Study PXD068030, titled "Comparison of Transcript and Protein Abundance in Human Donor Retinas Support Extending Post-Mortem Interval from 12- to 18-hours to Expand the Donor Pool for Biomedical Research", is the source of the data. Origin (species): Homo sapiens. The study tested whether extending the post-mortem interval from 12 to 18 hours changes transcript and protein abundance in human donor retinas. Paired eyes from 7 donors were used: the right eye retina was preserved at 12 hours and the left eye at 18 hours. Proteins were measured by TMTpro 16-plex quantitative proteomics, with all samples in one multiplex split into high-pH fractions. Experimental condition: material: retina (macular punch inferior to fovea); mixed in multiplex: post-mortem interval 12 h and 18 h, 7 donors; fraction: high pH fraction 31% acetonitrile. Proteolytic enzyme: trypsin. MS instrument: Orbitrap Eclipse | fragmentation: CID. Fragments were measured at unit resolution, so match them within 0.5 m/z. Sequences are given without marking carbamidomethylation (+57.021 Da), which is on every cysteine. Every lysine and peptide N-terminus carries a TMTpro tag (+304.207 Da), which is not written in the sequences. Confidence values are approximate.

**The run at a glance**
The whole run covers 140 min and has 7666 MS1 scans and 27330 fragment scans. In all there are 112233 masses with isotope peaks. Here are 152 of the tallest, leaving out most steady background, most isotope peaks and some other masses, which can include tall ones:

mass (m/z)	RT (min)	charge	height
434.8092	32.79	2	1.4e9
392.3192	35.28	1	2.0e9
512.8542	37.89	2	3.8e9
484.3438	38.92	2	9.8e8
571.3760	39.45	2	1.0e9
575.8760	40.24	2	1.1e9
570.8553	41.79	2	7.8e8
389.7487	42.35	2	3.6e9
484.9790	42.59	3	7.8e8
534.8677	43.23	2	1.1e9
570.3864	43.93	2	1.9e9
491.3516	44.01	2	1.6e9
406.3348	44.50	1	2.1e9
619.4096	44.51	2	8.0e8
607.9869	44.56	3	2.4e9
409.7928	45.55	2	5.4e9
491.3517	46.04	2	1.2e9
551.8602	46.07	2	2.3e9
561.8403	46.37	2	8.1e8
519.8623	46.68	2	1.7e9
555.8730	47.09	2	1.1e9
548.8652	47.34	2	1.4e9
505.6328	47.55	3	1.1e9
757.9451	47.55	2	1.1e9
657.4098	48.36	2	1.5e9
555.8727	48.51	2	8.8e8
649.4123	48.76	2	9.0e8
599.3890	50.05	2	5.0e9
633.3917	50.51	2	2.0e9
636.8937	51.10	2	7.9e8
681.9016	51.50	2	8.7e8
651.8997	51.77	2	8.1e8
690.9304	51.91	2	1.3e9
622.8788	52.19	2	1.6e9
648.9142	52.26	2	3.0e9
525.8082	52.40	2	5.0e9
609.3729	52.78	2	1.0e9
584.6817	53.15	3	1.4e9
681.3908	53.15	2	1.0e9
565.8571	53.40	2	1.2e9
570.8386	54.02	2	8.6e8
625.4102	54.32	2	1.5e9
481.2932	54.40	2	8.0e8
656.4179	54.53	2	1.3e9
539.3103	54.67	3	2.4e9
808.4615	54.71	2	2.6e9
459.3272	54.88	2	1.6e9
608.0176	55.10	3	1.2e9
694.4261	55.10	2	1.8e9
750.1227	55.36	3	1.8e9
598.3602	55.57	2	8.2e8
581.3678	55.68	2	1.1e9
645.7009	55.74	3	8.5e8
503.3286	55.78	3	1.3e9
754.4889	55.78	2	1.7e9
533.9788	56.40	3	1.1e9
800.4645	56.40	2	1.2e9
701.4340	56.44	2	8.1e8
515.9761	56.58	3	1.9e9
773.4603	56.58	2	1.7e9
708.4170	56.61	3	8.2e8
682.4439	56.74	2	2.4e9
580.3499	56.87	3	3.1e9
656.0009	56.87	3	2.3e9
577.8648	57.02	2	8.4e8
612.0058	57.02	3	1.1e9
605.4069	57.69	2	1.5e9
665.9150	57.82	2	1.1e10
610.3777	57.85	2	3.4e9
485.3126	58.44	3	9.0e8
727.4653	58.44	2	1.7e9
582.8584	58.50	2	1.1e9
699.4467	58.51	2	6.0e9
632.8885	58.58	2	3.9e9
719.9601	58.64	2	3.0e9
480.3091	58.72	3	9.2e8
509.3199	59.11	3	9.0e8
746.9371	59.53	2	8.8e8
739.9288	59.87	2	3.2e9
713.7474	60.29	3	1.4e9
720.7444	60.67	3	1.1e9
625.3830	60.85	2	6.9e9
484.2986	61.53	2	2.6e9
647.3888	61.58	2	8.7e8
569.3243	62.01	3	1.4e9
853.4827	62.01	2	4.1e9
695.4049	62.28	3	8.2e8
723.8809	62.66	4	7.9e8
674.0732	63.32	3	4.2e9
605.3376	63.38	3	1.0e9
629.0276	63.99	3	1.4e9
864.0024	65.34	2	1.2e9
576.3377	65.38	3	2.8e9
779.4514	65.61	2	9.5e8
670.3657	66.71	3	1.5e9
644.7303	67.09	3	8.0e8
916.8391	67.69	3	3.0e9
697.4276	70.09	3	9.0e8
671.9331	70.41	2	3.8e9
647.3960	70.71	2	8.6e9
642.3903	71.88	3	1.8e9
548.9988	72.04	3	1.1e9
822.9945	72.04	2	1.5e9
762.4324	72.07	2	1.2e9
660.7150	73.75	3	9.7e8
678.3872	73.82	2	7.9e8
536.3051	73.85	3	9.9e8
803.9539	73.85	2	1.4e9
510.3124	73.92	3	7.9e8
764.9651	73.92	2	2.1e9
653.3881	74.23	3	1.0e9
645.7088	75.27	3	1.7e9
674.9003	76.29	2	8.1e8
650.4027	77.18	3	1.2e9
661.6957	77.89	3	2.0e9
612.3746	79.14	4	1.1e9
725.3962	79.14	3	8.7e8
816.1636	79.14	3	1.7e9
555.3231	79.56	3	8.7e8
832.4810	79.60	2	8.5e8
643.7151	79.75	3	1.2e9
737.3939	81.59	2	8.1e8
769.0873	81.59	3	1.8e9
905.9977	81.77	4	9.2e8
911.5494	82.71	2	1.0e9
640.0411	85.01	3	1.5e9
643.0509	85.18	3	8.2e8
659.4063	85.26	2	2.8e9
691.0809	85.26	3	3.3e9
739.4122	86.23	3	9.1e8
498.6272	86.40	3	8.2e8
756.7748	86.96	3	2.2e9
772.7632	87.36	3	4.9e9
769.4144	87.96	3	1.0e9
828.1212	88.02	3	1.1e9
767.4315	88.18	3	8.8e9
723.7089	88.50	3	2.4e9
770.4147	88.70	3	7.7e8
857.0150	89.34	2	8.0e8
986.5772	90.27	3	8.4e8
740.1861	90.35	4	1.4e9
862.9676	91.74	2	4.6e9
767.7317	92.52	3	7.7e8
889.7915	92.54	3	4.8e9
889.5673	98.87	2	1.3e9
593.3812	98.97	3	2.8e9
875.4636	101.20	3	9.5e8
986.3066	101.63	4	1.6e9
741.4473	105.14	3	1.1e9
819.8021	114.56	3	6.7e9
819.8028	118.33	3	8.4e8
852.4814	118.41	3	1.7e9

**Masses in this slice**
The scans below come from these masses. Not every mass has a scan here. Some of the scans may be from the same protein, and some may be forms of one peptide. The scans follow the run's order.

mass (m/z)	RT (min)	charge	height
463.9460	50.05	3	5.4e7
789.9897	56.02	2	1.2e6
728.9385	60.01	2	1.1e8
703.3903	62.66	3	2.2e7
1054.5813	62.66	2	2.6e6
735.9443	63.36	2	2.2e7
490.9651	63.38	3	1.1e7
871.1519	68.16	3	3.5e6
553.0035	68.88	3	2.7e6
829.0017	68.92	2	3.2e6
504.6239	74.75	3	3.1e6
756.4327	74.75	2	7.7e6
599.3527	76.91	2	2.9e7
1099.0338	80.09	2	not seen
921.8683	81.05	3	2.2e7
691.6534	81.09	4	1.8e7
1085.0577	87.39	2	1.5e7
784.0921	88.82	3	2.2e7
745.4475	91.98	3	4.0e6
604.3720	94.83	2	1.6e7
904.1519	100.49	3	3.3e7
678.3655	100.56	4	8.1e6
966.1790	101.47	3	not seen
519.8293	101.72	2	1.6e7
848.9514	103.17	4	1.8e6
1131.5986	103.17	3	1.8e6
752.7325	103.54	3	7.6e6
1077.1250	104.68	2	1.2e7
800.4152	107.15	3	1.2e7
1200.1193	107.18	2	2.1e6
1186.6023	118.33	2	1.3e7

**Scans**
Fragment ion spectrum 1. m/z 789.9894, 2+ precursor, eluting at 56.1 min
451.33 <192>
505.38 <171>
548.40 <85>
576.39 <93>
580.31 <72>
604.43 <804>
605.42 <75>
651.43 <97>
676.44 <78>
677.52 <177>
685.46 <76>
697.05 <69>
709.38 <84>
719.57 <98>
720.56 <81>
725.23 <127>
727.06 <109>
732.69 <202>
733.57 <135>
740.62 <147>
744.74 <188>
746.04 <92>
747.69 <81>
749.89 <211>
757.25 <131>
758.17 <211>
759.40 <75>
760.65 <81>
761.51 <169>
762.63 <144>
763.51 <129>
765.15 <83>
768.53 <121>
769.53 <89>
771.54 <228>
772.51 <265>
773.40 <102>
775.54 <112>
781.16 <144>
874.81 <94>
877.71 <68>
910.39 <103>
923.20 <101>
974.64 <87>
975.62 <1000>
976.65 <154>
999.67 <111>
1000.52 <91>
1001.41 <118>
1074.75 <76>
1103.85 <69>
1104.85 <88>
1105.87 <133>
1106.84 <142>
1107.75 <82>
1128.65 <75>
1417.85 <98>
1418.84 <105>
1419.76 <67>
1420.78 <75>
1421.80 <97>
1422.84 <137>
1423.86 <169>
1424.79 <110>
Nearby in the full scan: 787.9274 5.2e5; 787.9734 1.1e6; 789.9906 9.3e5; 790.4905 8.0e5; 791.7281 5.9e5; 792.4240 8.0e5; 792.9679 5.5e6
Ions assigned: {"451.33": "y1 +K", "580.31": "y2 +E", "651.43": "y3 +A", "975.62": "y7", "1074.75": "y8 +V", "505.38": "b2 +SL", "604.43": "b3 +V", "999.67": "b8", "1128.65": "b9 +E", "576.39": "a3", "781.16": "precursor-H2O²⁺", "605.42": "b3+i", "976.65": "y7+i"}
Proposed peptide: SLVPGGIAEK, almost certain
Source protein: Multiple PDZ domain protein (MPDZ, O75970)

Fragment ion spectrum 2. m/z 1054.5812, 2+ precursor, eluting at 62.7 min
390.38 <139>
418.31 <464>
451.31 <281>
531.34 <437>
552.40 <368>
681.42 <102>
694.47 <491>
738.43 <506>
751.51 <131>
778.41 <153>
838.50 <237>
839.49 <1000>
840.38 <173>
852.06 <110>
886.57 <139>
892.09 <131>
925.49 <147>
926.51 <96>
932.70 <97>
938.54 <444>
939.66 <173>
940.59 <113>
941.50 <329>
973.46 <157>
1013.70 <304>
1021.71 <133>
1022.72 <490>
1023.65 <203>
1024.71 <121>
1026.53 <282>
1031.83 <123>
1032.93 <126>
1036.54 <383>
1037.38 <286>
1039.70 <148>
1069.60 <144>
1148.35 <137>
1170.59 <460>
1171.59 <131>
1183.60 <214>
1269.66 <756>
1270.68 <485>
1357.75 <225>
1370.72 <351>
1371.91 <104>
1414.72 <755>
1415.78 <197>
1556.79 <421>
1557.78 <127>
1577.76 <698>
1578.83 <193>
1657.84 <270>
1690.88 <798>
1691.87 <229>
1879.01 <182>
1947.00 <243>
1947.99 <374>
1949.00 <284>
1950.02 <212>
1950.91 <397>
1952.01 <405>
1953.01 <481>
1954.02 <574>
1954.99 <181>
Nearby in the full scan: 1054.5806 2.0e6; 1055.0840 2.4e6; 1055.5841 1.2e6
Ions assigned: {"451.31": "y1 +K", "552.40": "y2 +T", "681.42": "y3 +E", "738.43": "y4 +G", "839.49": "y5 +T", "938.54": "y6 +V", "1069.60": "y7 +M", "1183.60": "y8 +N", "1270.68": "y9 +S", "1357.75": "y10 +S", "1414.72": "y11 +G", "1577.76": "y12 +Y", "1690.88": "y13 +L", "418.31": "b1 +I", "531.34": "b2 +L", "694.47": "b3 +Y", "751.51": "b4 +G", "838.50": "b5 +S", "925.49": "b6 +S", "1039.70": "b7 +N", "1170.59": "b8 +M", "1269.66": "b9 +V", "1370.72": "b10 +T", "1556.79": "b12 +GE", "1657.84": "b13 +T", "390.38": "a1", "840.38": "y5+i", "926.51": "b6+i", "939.66": "y6+i", "1171.59": "b8+i", "1371.91": "b10+i", "1415.78": "y11+i", "1557.78": "b12+i", "1578.83": "y12+i", "1691.87": "y13+i"}
Proposed peptide: ILYGSSNMVTGETK, almost certain
Source protein: Synaptic vesicle membrane protein VAT-1 homolog-like (VAT1L, Q9HCJ6)

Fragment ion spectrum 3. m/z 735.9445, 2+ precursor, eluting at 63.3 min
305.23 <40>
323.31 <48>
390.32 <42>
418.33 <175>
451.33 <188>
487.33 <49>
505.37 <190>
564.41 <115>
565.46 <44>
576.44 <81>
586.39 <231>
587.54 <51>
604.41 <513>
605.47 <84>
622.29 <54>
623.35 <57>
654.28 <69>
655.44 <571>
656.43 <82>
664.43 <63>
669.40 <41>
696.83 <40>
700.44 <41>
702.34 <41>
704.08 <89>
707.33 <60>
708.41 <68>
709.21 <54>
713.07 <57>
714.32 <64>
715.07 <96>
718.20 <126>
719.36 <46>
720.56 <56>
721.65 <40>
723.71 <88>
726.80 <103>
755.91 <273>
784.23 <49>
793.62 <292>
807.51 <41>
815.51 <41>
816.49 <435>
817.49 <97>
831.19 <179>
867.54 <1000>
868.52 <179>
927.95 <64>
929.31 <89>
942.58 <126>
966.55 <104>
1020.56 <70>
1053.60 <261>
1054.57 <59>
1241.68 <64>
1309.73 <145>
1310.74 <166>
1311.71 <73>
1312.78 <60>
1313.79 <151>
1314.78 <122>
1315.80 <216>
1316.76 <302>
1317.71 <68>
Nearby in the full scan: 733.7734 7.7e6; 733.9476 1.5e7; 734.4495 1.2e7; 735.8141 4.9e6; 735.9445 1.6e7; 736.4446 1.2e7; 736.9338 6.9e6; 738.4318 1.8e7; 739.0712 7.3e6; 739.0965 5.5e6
Ions assigned: {"451.33": "y1 +K", "655.44": "y3 +GF", "867.54": "y5 +PD", "966.55": "y6 +V", "1053.60": "y7 +S", "418.33": "b1 +L", "505.37": "b2 +S", "604.41": "b3 +V", "816.49": "b5 +PD", "1020.56": "b7 +GF", "487.33": "b2-H2O", "586.39": "b3-H2O", "390.32": "a1", "576.44": "a3", "726.80": "precursor-H2O²⁺", "587.54": "b3-H2O+i", "605.47": "b3+i", "656.43": "y3+i", "817.49": "b5+i", "868.52": "y5+i", "1054.57": "y7+i"}
Proposed peptide: LSVPDGFK, highly likely
Source protein: Band 3 anion transport protein (SLC4A1, P02730)

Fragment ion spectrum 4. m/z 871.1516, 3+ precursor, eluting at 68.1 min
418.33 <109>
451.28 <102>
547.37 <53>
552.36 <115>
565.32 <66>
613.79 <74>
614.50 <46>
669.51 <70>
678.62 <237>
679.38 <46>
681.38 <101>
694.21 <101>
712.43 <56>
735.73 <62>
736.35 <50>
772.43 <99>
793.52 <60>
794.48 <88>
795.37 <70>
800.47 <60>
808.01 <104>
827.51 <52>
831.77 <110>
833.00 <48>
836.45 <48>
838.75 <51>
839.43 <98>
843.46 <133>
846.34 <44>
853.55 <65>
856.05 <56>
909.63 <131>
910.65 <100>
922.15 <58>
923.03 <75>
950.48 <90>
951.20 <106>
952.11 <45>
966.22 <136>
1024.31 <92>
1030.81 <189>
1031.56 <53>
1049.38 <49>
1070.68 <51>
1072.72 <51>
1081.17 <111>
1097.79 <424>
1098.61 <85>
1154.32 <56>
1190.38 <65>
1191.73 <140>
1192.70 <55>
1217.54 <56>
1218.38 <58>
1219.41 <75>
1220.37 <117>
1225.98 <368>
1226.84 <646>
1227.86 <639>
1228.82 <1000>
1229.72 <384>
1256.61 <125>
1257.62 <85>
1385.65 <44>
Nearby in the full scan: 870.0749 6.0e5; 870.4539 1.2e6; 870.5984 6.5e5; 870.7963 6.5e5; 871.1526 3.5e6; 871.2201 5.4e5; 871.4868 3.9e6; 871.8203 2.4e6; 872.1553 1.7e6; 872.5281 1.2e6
Ions assigned: {"451.28": "y1 +K", "552.36": "y2 +T", "681.38": "y3 +E", "794.48": "y4 +L", "1226.84": "y5 +K", "678.62": "y6²⁺ +E", "800.47": "y8²⁺ +ED", "922.15": "y11²⁺ +GGE", "950.48": "y12²⁺ +G", "1024.31": "y13²⁺ +F", "1097.79": "y14²⁺ +F", "418.33": "b1 +I", "565.32": "b2 +F", "712.43": "b3 +F", "1256.61": "b9", "1385.65": "b10 +E", "909.63": "b11²⁺ +K", "966.22": "b12²⁺ +L", "1030.81": "b13²⁺ +E", "1081.17": "b14²⁺ +T", "856.05": "y9-H2O²⁺", "547.37": "b2-H2O", "1257.62": "b9+i"}
Proposed peptide: IFFGGGEEDEKLETK, almost certain
Source protein: Transmembrane protein 65 (TMEM65, Q6PI78)

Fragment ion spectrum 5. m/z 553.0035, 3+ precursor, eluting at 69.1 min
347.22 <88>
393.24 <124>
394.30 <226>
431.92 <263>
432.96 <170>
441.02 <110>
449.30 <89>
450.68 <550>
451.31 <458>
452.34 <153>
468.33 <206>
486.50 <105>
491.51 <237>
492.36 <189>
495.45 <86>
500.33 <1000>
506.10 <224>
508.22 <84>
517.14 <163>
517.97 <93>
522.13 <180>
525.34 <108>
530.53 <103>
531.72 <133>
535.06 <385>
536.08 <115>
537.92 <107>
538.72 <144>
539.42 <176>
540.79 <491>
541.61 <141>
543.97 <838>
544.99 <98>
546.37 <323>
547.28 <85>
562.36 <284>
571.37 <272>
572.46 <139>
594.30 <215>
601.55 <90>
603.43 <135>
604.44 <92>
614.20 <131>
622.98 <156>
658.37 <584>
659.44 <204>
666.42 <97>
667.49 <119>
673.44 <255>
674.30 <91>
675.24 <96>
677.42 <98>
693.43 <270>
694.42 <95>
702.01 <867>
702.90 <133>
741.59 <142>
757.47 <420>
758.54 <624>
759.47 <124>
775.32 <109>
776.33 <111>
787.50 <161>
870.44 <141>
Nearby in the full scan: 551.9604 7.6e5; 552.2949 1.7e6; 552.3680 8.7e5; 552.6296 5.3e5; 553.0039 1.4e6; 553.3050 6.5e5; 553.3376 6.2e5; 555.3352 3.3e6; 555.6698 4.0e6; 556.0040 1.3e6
Ions assigned: {"571.37": "y5", "658.37": "y6 +S", "757.47": "y7 +V", "449.30": "b2 +GS", "562.36": "b3 +L", "787.50": "b5 +PQ", "450.68": "b6²⁺ +L", "543.97": "b8²⁺ +VS", "535.06": "b8-H2O²⁺"}
Proposed peptide: GSLPQLVSPIVSR, almost certain
Source protein: Multiple PDZ domain protein (MPDZ, O75970)

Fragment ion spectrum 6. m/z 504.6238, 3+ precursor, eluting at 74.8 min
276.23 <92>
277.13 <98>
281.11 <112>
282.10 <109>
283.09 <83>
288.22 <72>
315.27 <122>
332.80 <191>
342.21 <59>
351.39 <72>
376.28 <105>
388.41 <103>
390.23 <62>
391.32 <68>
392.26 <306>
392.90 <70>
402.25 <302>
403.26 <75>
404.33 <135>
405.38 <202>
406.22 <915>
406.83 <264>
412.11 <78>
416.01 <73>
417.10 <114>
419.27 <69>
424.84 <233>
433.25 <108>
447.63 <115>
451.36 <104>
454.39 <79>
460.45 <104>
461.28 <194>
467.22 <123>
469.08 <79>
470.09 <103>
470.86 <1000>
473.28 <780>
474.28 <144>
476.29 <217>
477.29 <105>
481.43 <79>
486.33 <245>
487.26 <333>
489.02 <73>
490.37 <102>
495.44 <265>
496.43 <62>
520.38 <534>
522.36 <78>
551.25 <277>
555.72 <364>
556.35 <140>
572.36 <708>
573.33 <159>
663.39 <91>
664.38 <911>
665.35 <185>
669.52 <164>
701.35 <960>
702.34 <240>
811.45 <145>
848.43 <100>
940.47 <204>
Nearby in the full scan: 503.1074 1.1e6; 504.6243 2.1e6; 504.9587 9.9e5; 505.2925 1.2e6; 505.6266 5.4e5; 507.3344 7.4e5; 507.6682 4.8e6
Ions assigned: {"288.22": "y2 +LR", "402.25": "y3 +N", "473.28": "y4 +A", "572.36": "y5 +V", "701.35": "y6 +E", "351.39": "y6²⁺", "848.43": "y7 +F", "424.84": "y7²⁺", "481.43": "y8²⁺ +L", "404.33": "b1 +V", "551.25": "b2 +M(+15.99)", "664.38": "b3 +L", "811.45": "b4 +F", "406.22": "b4²⁺", "940.47": "b5 +E", "470.86": "b5²⁺", "520.38": "b6²⁺ +V", "555.72": "b7²⁺ +A", "669.52": "b9²⁺ +NL", "342.21": "y6-H2O²⁺", "376.28": "a1", "403.26": "y3+i", "474.28": "y4+i", "573.33": "y5+i", "665.35": "b3+i", "702.34": "y6+i"}
Proposed peptide: VM(+15.99)LFEVANLR, almost certain
Source protein: Synaptic vesicle membrane protein VAT-1 homolog-like (VAT1L, Q9HCJ6)

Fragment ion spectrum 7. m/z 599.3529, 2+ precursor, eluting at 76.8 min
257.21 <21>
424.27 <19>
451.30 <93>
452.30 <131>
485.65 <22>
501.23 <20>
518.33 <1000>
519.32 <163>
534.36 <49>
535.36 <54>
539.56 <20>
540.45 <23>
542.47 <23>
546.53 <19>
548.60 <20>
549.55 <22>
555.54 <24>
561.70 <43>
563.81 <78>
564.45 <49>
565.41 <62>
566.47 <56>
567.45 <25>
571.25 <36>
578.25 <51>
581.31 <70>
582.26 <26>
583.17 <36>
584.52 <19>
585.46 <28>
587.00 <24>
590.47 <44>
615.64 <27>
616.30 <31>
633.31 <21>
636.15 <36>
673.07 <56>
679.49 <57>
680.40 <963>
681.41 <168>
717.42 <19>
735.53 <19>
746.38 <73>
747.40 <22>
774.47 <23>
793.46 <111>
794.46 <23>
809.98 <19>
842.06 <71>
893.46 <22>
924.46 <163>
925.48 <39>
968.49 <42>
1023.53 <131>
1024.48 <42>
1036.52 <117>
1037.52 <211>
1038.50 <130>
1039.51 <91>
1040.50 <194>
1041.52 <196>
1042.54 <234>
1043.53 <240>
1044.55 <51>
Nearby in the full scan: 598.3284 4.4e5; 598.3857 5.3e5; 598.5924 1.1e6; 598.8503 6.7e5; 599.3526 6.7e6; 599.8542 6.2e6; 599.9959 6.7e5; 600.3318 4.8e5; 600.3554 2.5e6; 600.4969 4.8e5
Ions assigned: {"518.33": "y4", "633.31": "y5 +D", "746.38": "y6 +I", "452.30": "b1 +F", "565.41": "b2 +I", "680.40": "b3 +D", "793.46": "b4 +L", "924.46": "b5 +M", "1023.53": "b6 +V", "257.21": "y2-NH3", "616.30": "y5-NH3", "424.27": "a1", "590.47": "precursor-H2O²⁺", "519.32": "y4+i", "681.41": "b3+i", "747.40": "y6+i", "794.46": "b4+i", "925.48": "b5+i", "1024.48": "b6+i"}
Proposed peptide: FIDLMVR, almost certain
Source protein: Synaptic vesicle membrane protein VAT-1 homolog-like (VAT1L, Q9HCJ6)

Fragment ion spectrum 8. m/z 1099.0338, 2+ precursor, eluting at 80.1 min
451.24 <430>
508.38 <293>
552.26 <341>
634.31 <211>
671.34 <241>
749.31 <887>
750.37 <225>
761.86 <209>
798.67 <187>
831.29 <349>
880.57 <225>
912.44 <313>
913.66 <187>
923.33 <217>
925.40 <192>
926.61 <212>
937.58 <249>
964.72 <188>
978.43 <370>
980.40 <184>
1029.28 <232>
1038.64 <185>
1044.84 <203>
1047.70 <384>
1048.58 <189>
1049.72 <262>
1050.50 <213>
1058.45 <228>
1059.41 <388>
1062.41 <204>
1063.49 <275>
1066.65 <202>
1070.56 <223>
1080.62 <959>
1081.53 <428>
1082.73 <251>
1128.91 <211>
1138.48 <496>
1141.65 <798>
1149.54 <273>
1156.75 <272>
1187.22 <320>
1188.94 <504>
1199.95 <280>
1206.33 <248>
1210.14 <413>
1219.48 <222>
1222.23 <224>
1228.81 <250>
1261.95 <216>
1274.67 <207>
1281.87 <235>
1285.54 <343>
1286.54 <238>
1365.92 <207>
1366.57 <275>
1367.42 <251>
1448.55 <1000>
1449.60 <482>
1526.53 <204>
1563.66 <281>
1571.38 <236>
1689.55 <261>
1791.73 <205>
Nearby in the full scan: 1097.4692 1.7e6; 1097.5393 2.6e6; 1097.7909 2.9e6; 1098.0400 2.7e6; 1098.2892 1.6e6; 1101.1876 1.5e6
Ions assigned: {"451.24": "y1 +K", "508.38": "y2 +G", "671.34": "y3 +Y", "831.29": "y4 +C", "978.43": "y5 +F", "1138.48": "y6 +C", "1285.54": "y7 +F", "1448.55": "y8 +Y", "1563.66": "y9 +D", "1791.73": "y11 +VE", "634.31": "b3 +TVE", "749.31": "b4 +D", "912.44": "b5 +Y", "1059.41": "b6 +F", "1219.48": "b7 +C", "1366.57": "b8 +F", "1526.53": "b9 +C", "1689.55": "b10 +Y", "750.37": "b4+i", "1286.54": "y7+i", "1367.42": "b8+i", "1449.60": "y8+i"}
Proposed peptide: TVEDYFCFCYGK, almost certain
Source protein: General transcription factor II-I (GTF2I, P78347)

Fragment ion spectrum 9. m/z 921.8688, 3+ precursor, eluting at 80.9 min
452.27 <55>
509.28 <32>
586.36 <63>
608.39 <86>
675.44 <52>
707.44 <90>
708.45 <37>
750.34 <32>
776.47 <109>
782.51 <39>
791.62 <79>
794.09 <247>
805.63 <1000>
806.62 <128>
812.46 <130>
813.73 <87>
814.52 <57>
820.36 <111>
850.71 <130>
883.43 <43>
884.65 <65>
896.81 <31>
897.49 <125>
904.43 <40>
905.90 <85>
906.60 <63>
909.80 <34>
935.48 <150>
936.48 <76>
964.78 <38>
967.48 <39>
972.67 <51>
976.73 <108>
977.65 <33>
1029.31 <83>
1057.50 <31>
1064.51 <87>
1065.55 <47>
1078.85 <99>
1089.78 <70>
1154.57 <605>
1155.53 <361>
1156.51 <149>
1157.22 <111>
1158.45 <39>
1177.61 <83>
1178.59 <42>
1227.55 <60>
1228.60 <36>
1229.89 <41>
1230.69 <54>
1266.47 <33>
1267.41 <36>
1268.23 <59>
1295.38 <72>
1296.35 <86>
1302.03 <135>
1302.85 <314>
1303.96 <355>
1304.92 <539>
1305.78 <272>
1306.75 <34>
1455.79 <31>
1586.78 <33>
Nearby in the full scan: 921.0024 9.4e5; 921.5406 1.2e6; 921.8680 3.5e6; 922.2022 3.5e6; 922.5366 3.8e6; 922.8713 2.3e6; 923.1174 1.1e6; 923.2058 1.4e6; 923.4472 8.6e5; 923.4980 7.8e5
Ions assigned: {"586.36": "y5", "812.46": "y7 +PE", "883.43": "y8 +A", "1057.50": "y10 +SS", "1154.57": "y11 +P", "1586.78": "y12 +K", "794.09": "y12²⁺", "850.71": "y13²⁺ +I", "972.67": "y15²⁺ +DE", "1029.31": "y16²⁺ +L", "1078.85": "y17²⁺ +V", "452.27": "b1 +F", "509.28": "b2 +G", "608.39": "b3 +V", "707.44": "b4 +V", "820.36": "b5 +L", "935.48": "b6 +D", "1064.51": "b7 +E", "1177.61": "b8 +I", "805.63": "b9²⁺ +K", "897.49": "b11²⁺ +PS", "976.73": "b13²⁺ +SA", "1089.78": "b15²⁺ +PE", "1295.38": "b19²⁺", "905.90": "y14-H2O²⁺", "967.48": "b13-H2O²⁺", "708.45": "b4+i", "936.48": "b6+i", "1065.55": "b7+i", "1155.53": "y11+i", "1178.59": "b8+i"}
Proposed peptide: FGVVLDEIKPSSAPELQAVR, almost certain
Source protein: Coatomer subunit epsilon (COPE, O14579)

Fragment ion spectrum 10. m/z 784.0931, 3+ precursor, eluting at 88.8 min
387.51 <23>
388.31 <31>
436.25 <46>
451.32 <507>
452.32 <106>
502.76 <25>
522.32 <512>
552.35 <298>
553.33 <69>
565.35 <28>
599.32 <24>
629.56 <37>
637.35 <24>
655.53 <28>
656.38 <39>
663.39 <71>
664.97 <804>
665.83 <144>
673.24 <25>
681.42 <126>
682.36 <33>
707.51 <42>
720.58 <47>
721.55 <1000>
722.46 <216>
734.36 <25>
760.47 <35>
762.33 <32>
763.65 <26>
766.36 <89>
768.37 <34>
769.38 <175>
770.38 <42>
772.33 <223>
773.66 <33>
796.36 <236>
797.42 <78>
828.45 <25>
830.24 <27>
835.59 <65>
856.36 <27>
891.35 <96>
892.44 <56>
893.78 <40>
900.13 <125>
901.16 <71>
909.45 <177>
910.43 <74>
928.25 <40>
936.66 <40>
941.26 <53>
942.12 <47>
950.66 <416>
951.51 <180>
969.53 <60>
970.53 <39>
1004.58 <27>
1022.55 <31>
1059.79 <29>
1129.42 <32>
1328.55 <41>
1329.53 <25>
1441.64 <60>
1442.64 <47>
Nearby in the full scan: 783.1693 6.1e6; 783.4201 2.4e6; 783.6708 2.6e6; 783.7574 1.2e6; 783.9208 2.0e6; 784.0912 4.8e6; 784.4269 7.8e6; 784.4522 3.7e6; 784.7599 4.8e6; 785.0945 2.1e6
Ions assigned: {"451.32": "y1 +K", "552.35": "y2 +T", "681.42": "y3 +E", "796.36": "y4 +D", "909.45": "y5 +L", "1022.55": "y6 +I", "436.25": "b1 +M", "599.32": "b2 +Y", "656.38": "b3 +G", "769.38": "b4 +I", "856.36": "b5 +S", "969.53": "b6 +L", "565.35": "b7²⁺ +C", "664.97": "b9²⁺ +QA", "1441.64": "b10 +I", "721.55": "b10²⁺", "835.59": "b12²⁺ +LD", "900.13": "b13²⁺ +E", "950.66": "b14²⁺ +T", "663.39": "y3-H2O", "1004.58": "y6-H2O", "828.45": "a5", "452.32": "y1+i", "553.33": "y2+i", "770.38": "b4+i", "797.42": "y4+i", "910.43": "y5+i", "970.53": "b6+i", "1442.64": "b10+i"}
Proposed peptide: MYGISLCQAILDETK, almost certain
Source protein: Annexin A1 (ANXA1, P04083)

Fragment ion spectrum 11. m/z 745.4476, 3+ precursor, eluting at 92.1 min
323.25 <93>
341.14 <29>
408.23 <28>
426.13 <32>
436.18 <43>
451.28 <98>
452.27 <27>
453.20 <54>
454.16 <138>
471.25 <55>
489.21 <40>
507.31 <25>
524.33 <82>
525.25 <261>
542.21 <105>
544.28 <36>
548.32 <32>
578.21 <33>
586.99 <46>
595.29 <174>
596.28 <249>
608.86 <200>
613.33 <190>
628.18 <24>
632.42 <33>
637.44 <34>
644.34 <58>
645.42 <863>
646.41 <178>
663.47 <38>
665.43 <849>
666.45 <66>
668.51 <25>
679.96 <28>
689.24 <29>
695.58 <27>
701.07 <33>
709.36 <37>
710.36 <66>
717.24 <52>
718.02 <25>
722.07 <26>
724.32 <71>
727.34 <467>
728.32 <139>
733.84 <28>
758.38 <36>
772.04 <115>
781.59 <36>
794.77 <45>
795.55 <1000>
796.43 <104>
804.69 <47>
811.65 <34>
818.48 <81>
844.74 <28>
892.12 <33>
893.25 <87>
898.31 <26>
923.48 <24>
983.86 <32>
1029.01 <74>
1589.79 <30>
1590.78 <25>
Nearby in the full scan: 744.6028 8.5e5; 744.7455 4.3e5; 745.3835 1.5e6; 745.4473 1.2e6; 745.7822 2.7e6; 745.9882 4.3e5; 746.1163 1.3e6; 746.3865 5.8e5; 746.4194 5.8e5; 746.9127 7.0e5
Ions assigned: {"451.28": "y1 +K", "548.32": "y2 +P", "645.42": "y3 +P", "323.25": "y3²⁺", "758.38": "y4 +I", "689.24": "b4", "544.28": "b8²⁺", "608.86": "b9²⁺ +E", "665.43": "b10²⁺ +L", "1589.79": "b12 +FI", "795.55": "b12²⁺", "452.27": "y1+i", "646.41": "y3+i", "1590.78": "b12+i"}
Proposed peptide: TSVPVLDAELFIPPK, highly likely
Source protein: Elongator complex protein 1 (ELP1, O95163)

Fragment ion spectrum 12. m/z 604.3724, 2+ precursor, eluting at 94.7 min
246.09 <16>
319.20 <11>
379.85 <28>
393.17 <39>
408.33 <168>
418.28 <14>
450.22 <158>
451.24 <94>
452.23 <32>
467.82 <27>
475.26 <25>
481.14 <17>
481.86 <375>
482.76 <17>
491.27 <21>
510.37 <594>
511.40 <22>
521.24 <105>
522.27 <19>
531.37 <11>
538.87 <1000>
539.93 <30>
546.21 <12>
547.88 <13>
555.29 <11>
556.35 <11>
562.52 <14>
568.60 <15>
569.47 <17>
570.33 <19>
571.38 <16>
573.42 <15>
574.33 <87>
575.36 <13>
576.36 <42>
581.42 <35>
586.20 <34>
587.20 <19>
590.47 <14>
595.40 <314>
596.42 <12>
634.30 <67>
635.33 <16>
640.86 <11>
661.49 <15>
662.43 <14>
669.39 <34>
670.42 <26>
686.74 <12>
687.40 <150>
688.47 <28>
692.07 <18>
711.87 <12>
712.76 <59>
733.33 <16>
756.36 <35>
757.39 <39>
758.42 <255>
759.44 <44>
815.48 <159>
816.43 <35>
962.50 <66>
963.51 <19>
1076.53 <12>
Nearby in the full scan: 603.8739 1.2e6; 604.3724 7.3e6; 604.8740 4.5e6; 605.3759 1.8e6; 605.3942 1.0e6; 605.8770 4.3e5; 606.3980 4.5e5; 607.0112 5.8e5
Ions assigned: {"393.17": "y4", "450.22": "y5 +G", "521.24": "y6 +A", "634.30": "y7 +L", "475.26": "b2 +AV", "574.33": "b3 +V", "687.40": "b4 +L", "758.42": "b5 +A", "815.48": "b6 +G", "962.50": "b7 +F", "669.39": "b4-H2O", "595.40": "precursor-H2O²⁺", "522.27": "y6+i", "575.36": "b3+i", "635.33": "y7+i", "688.47": "b4+i", "759.44": "b5+i", "816.43": "b6+i", "963.51": "b7+i"}
Proposed peptide: AVVLAGFGGL, almost certain
Source protein: Synaptic vesicle membrane protein VAT-1 homolog-like (VAT1L, Q9HCJ6)

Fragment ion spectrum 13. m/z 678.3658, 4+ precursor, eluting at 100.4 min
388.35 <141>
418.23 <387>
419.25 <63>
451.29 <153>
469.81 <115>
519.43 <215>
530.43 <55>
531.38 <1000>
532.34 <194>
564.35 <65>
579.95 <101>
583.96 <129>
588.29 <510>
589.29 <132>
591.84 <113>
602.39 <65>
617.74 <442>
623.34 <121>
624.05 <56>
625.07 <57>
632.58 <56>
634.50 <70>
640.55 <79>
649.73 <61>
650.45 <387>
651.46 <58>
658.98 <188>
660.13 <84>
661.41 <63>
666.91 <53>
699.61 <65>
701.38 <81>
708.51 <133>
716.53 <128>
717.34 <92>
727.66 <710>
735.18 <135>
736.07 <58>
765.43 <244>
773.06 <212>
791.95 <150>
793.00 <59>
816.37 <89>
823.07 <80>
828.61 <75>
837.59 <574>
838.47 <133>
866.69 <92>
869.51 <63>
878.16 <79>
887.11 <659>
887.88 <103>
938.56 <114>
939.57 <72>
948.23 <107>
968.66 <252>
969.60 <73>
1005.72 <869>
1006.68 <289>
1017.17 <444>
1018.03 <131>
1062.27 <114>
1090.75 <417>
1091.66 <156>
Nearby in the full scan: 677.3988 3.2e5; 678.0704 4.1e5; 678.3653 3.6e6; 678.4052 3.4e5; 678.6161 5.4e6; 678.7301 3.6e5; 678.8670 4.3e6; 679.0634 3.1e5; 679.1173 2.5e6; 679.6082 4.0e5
Ions assigned: {"418.23": "y3 +ENR", "588.29": "y5 +GI", "701.38": "y6 +L", "816.37": "y7 +D", "602.39": "y10²⁺ +HSY", "658.98": "y11²⁺ +L", "716.53": "y12²⁺ +D", "773.06": "y13²⁺ +L", "837.59": "y14²⁺ +E", "887.11": "y15²⁺ +V", "591.84": "y15³⁺", "968.66": "y16²⁺ +Y", "1017.17": "y17²⁺ +P", "727.66": "y18³⁺ +F", "938.56": "b5", "823.07": "b11²⁺", "866.69": "b12²⁺ +S", "948.23": "b13²⁺ +Y", "1005.72": "b14²⁺ +D", "1062.27": "b15²⁺ +L", "650.45": "a3", "531.38": "b2 or y4", "1090.75": "b16²⁺ or y18²⁺", "419.25": "y3+i", "589.29": "y5+i", "939.57": "b5+i"}
Proposed peptide: LIFPYVELDLHSYDLGIENR, almost certain
Source protein: Isocitrate dehydrogenase [NADP] cytoplasmic (IDH1, O75874)

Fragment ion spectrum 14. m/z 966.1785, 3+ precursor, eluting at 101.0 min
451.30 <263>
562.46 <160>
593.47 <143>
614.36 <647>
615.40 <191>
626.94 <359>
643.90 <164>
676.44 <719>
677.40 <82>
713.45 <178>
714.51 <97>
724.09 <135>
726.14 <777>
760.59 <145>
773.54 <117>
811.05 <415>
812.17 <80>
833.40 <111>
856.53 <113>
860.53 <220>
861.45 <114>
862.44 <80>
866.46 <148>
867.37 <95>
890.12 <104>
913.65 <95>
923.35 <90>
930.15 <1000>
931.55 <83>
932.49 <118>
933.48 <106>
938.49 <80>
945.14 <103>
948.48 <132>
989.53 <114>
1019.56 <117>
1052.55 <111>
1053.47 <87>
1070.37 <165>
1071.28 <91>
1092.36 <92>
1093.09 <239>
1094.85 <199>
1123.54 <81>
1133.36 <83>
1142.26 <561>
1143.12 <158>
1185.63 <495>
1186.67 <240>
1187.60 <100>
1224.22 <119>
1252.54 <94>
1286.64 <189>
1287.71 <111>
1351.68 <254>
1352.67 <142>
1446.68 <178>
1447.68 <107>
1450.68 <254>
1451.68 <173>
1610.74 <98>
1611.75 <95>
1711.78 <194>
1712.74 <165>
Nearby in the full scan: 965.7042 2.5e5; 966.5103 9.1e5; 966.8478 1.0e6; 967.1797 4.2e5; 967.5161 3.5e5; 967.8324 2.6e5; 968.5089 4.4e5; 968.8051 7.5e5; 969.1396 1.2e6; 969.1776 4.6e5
Ions assigned: {"451.30": "y1 +K", "614.36": "y2 +Y", "713.45": "y3 +V", "860.53": "y4 +F", "989.53": "y5 +E", "1185.63": "y7 +PV", "593.47": "y7²⁺", "1286.64": "y8 +T", "643.90": "y8²⁺", "1446.68": "y9 +C", "724.09": "y9²⁺", "773.54": "y10²⁺ +V", "923.35": "y13²⁺ +AEV", "866.46": "b5", "1052.55": "b6 +W", "1123.54": "b7 +A", "1252.54": "b8 +E", "626.94": "b8²⁺", "1351.68": "b9 +V", "676.44": "b9²⁺", "1450.68": "b10 +V", "726.14": "b10²⁺", "1610.74": "b11 +C", "1711.78": "b12 +T", "856.53": "b12²⁺", "1092.36": "b16²⁺", "1142.26": "b17²⁺ +V", "615.40": "y2+i", "714.51": "y3+i", "861.45": "y4+i", "867.37": "b5+i", "1053.47": "b6+i", "1186.67": "y7+i", "1287.71": "y8+i", "1352.67": "b9+i", "1447.68": "y9+i", "1451.68": "b10+i", "1611.75": "b11+i", "1712.74": "b12+i"}
Proposed peptide: VNYNAWAEVVCTPVEFVYK, almost certain
Source protein: Synaptic vesicle membrane protein VAT-1 homolog-like (VAT1L, Q9HCJ6)

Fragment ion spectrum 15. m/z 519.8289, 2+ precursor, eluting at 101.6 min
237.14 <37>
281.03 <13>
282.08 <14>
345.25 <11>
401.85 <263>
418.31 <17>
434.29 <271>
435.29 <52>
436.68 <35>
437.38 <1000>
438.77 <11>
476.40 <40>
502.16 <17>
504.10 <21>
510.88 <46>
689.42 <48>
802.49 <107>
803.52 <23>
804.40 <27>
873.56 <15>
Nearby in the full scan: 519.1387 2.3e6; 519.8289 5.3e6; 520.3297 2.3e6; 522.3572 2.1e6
Ions assigned: {"237.14": "y2 +AF", "689.42": "b4", "802.49": "b5 +L", "873.56": "b6 +A", "510.88": "precursor-H2O²⁺", "803.52": "b5+i"}
Proposed peptide: SILALAF, less likely; alternatively SIIAIAF, less likely; alternatively SLIALAF, less likely
Source protein: Pre-mRNA-processing factor 6 (PRPF6, O94906) (or a close relative)

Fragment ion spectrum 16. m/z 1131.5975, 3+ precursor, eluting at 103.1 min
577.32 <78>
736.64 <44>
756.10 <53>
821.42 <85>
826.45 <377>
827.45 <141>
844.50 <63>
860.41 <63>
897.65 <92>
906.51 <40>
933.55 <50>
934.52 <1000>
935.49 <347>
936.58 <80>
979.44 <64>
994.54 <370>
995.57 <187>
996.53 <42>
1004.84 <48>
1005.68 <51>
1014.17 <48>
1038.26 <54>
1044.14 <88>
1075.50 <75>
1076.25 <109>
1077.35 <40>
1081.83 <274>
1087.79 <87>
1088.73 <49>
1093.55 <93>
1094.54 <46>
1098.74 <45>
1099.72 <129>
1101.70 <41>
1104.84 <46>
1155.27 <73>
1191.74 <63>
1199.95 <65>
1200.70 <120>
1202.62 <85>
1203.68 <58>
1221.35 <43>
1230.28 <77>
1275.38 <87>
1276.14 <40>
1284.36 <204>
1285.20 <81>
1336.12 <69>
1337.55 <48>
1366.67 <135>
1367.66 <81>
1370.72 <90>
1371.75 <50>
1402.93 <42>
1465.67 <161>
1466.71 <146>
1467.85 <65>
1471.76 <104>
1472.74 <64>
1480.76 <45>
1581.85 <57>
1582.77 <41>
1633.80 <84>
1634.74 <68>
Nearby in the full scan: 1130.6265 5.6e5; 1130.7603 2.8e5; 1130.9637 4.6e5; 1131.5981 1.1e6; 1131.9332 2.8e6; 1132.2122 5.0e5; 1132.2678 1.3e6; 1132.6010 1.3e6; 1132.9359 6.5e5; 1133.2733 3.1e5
Ions assigned: {"826.45": "y8", "994.54": "y10 +PA", "1366.67": "y13 +PFQ", "1480.76": "y14 +N", "1581.85": "y15 +T", "577.32": "b3 +ASN", "821.42": "b5 +PF", "934.52": "b6 +L", "1202.62": "b10", "1370.72": "b12 +PA", "1471.76": "b13 +T", "1014.17": "b19²⁺", "1284.36": "b24²⁺", "1275.38": "b24-H2O²⁺", "897.65": "b17-H2O²⁺ or y9", "827.45": "y8+i", "935.49": "b6+i", "995.57": "y10+i", "1203.68": "b10+i", "1367.66": "y13+i", "1371.75": "b12+i", "1472.74": "b13+i", "1582.77": "y15+i"}
Proposed peptide: ASNPFLPGGGPATGPSVTNPFQPAPPATLTLN, highly likely
Source protein: Epsin-1 (EPN1, Q9Y6I3)

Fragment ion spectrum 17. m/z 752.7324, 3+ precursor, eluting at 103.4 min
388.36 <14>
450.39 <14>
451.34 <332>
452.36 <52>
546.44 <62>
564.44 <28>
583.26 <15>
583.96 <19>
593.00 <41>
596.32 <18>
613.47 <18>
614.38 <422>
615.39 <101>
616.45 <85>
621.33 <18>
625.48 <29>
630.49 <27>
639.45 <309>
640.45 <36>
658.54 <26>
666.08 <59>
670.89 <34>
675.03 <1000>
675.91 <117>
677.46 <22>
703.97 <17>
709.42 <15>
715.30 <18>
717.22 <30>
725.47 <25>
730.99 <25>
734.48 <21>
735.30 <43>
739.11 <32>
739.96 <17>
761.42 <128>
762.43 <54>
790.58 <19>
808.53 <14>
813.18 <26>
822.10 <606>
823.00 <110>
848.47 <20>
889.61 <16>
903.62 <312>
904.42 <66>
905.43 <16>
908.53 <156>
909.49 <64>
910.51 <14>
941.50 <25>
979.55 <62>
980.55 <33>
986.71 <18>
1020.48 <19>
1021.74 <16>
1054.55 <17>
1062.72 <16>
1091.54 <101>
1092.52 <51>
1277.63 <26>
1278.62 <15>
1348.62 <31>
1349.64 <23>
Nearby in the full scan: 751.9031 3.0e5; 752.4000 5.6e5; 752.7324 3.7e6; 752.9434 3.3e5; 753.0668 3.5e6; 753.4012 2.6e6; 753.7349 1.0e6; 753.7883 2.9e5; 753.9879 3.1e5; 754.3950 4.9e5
Ions assigned: {"451.34": "y1 +K", "614.38": "y2 +Y", "761.42": "y3 +F", "908.53": "y4 +F", "979.55": "y5 +A", "735.30": "b4", "848.47": "b5 +L", "1020.48": "b7 +GD", "1091.54": "b8 +A", "546.44": "b8²⁺", "1277.63": "b9 +W", "639.45": "b9²⁺", "1348.62": "b10 +A", "675.03": "b10²⁺", "822.10": "b12²⁺ +FF", "903.62": "b13²⁺ +Y", "630.49": "b9-H2O²⁺", "452.36": "y1+i", "615.39": "y2+i", "762.43": "y3+i", "909.49": "y4+i", "980.55": "y5+i", "1092.52": "b8+i", "1278.62": "b9+i", "1349.64": "b10+i"}
Proposed peptide: IDSDLGDAWAFFYK, almost certain
Source protein: Pre-mRNA-processing factor 6 (PRPF6, O94906)

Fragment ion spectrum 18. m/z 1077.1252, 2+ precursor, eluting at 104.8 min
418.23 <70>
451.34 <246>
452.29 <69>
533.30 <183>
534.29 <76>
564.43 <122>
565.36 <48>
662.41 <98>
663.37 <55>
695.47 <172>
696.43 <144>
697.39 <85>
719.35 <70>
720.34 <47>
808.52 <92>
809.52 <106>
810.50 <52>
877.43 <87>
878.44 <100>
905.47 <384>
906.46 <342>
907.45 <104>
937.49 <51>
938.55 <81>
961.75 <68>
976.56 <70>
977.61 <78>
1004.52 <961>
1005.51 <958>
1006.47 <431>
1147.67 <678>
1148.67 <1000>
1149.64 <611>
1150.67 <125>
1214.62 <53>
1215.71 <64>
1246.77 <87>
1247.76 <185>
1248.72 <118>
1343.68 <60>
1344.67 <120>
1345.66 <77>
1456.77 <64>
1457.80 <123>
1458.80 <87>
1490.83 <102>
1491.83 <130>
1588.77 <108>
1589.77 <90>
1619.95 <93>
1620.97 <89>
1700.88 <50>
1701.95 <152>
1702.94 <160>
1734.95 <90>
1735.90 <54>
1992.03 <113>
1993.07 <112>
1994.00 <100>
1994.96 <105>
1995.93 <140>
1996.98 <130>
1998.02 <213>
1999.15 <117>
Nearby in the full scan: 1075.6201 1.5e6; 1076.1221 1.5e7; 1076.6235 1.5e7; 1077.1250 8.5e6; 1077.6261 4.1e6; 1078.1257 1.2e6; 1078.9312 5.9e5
Ions assigned: {"451.34": "y1 +K", "564.43": "y2 +I", "695.47": "y3 +M", "808.52": "y4 +I", "937.49": "y5 +E", "1147.67": "y7 +PL", "1246.77": "y8 +V", "418.23": "b1 +L", "533.30": "b2 +D", "662.41": "b3 +E", "719.35": "b4 +G", "905.47": "b5 +W", "1004.52": "b6 +V", "1214.62": "b8 +PL", "1343.68": "b9 +E", "1456.77": "b10 +I", "1700.88": "b12 +MI", "877.43": "a5", "976.56": "a6", "452.29": "y1+i", "534.29": "b2+i", "663.37": "b3+i"}
Proposed peptide: LDEGWVPLEIMIK via the M+2 peak, almost certain
Source protein: Lupus La protein (SSB, P05455)

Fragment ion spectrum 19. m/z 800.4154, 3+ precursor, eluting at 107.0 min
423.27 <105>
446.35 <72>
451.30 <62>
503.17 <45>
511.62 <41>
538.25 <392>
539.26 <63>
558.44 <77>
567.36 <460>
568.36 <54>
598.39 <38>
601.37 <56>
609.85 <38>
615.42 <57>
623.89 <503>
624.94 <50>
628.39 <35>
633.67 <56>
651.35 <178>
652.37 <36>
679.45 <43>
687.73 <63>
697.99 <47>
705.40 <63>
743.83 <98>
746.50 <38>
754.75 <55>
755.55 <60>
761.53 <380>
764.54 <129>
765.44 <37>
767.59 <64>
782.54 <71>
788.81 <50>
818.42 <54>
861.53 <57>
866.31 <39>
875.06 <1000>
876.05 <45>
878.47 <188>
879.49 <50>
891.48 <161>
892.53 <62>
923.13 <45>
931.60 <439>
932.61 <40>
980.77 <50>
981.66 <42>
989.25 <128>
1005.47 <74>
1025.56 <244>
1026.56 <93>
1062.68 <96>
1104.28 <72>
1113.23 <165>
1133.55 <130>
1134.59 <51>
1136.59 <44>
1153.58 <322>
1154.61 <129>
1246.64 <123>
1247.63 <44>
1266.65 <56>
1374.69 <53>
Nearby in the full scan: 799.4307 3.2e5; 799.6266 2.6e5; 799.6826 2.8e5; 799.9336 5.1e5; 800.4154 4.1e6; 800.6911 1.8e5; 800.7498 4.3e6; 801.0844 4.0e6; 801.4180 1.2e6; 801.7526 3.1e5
Ions assigned: {"423.27": "y3 +FTR", "538.25": "y4 +D", "651.35": "y5 +L", "764.54": "y6 +L", "878.47": "y7 +N", "1025.56": "y8 +F", "1153.58": "y9 +Q", "1266.65": "y10 +I", "697.99": "y11²⁺ +Q", "705.40": "b4", "891.48": "b5 +W", "1005.47": "b6 +N", "1133.55": "b7 +Q", "567.36": "b7²⁺", "1246.64": "b8 +I", "623.89": "b8²⁺", "1374.69": "b9 +Q", "761.53": "b10²⁺ +F", "818.42": "b11²⁺ +N", "875.06": "b12²⁺ +L", "931.60": "b13²⁺ +L", "989.25": "b14²⁺ +D", "1062.68": "b15²⁺ +F", "1113.23": "b16²⁺ +T", "1136.59": "y9-NH3", "539.26": "y4+i", "652.37": "y5+i", "765.44": "y6+i", "879.49": "y7+i", "892.53": "b5+i", "1026.56": "y8+i", "1134.59": "b7+i", "1154.61": "y9+i", "1247.63": "b8+i"}
Proposed peptide: LDDGWNQIQFNLLDFTR, almost certain
Source protein: Cilia- and flagella-associated protein 20 (CFAP20, Q9Y6A4)

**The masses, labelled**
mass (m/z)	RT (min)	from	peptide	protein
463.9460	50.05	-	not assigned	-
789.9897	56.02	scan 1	SLVPGGIAEK	MPDZ
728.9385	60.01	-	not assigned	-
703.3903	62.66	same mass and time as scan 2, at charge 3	ILYGSSNMVTGETK	VAT1L
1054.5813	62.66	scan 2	ILYGSSNMVTGETK	VAT1L
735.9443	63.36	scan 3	LSVPDGFK	SLC4A1
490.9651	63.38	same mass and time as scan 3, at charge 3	LSVPDGFK	SLC4A1
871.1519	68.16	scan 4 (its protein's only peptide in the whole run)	IFFGGGEEDEKLETK	TMEM65 (rests on one peptide)
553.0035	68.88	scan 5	GSLPQLVSPIVSR	MPDZ
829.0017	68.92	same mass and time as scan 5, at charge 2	GSLPQLVSPIVSR	MPDZ
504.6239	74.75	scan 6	VM(+15.99)LFEVANLR	VAT1L
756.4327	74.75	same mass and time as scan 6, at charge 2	VM(+15.99)LFEVANLR	VAT1L
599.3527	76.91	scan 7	FIDLMVR	VAT1L
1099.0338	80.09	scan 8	TVEDYFCFCYGK	GTF2I
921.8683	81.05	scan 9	FGVVLDEIKPSSAPELQAVR	COPE
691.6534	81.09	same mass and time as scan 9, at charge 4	FGVVLDEIKPSSAPELQAVR	COPE
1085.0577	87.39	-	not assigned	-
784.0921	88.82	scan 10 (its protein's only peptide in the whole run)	MYGISLCQAILDETK	ANXA1 (rests on one peptide)
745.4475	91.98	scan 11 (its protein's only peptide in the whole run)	TSVPVLDAELFIPPK	ELP1 (rests on one peptide)
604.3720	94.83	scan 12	AVVLAGFGGL	VAT1L
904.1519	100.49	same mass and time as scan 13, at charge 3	LIFPYVELDLHSYDLGIENR	IDH1
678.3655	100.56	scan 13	LIFPYVELDLHSYDLGIENR	IDH1
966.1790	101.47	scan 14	VNYNAWAEVVCTPVEFVYK	VAT1L
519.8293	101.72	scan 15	SILALAF (I or L uncertain)	PRPF6 (or a close relative)
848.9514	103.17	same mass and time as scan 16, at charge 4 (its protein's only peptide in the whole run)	ASNPFLPGGGPATGPSVTNPFQPAPPATLTLN	EPN1 (rests on one peptide)
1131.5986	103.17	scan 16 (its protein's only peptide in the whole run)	ASNPFLPGGGPATGPSVTNPFQPAPPATLTLN	EPN1 (rests on one peptide)
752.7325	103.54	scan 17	IDSDLGDAWAFFYK	PRPF6
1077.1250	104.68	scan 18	LDEGWVPLEIMIK via the M+2 peak	SSB
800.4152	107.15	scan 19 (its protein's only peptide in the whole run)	LDDGWNQIQFNLLDFTR	CFAP20 (rests on one peptide)
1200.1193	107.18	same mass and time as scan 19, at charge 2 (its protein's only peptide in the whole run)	LDDGWNQIQFNLLDFTR	CFAP20 (rests on one peptide)
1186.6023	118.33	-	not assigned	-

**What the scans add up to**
- Scans 1 and 5: 2 peptides of Multiple PDZ domain protein (MPDZ, O75970). These scans cover residues 223-235 and 732-741 of its 2070 residues.
- Scans 2, 6, 7, 12 and 14: 5 peptides of Synaptic vesicle membrane protein VAT-1 homolog-like (VAT1L, Q9HCJ6). These scans cover residues 44-53, 82-88, 130-148, 170-179 and 273-286 of its 419 residues.
- Scans 15 and 17: 2 peptides of Pre-mRNA-processing factor 6 (PRPF6, O94906). These scans cover residues 629-635 and 870-883 of its 941 residues. 1 of the peptides could also come from a close relative.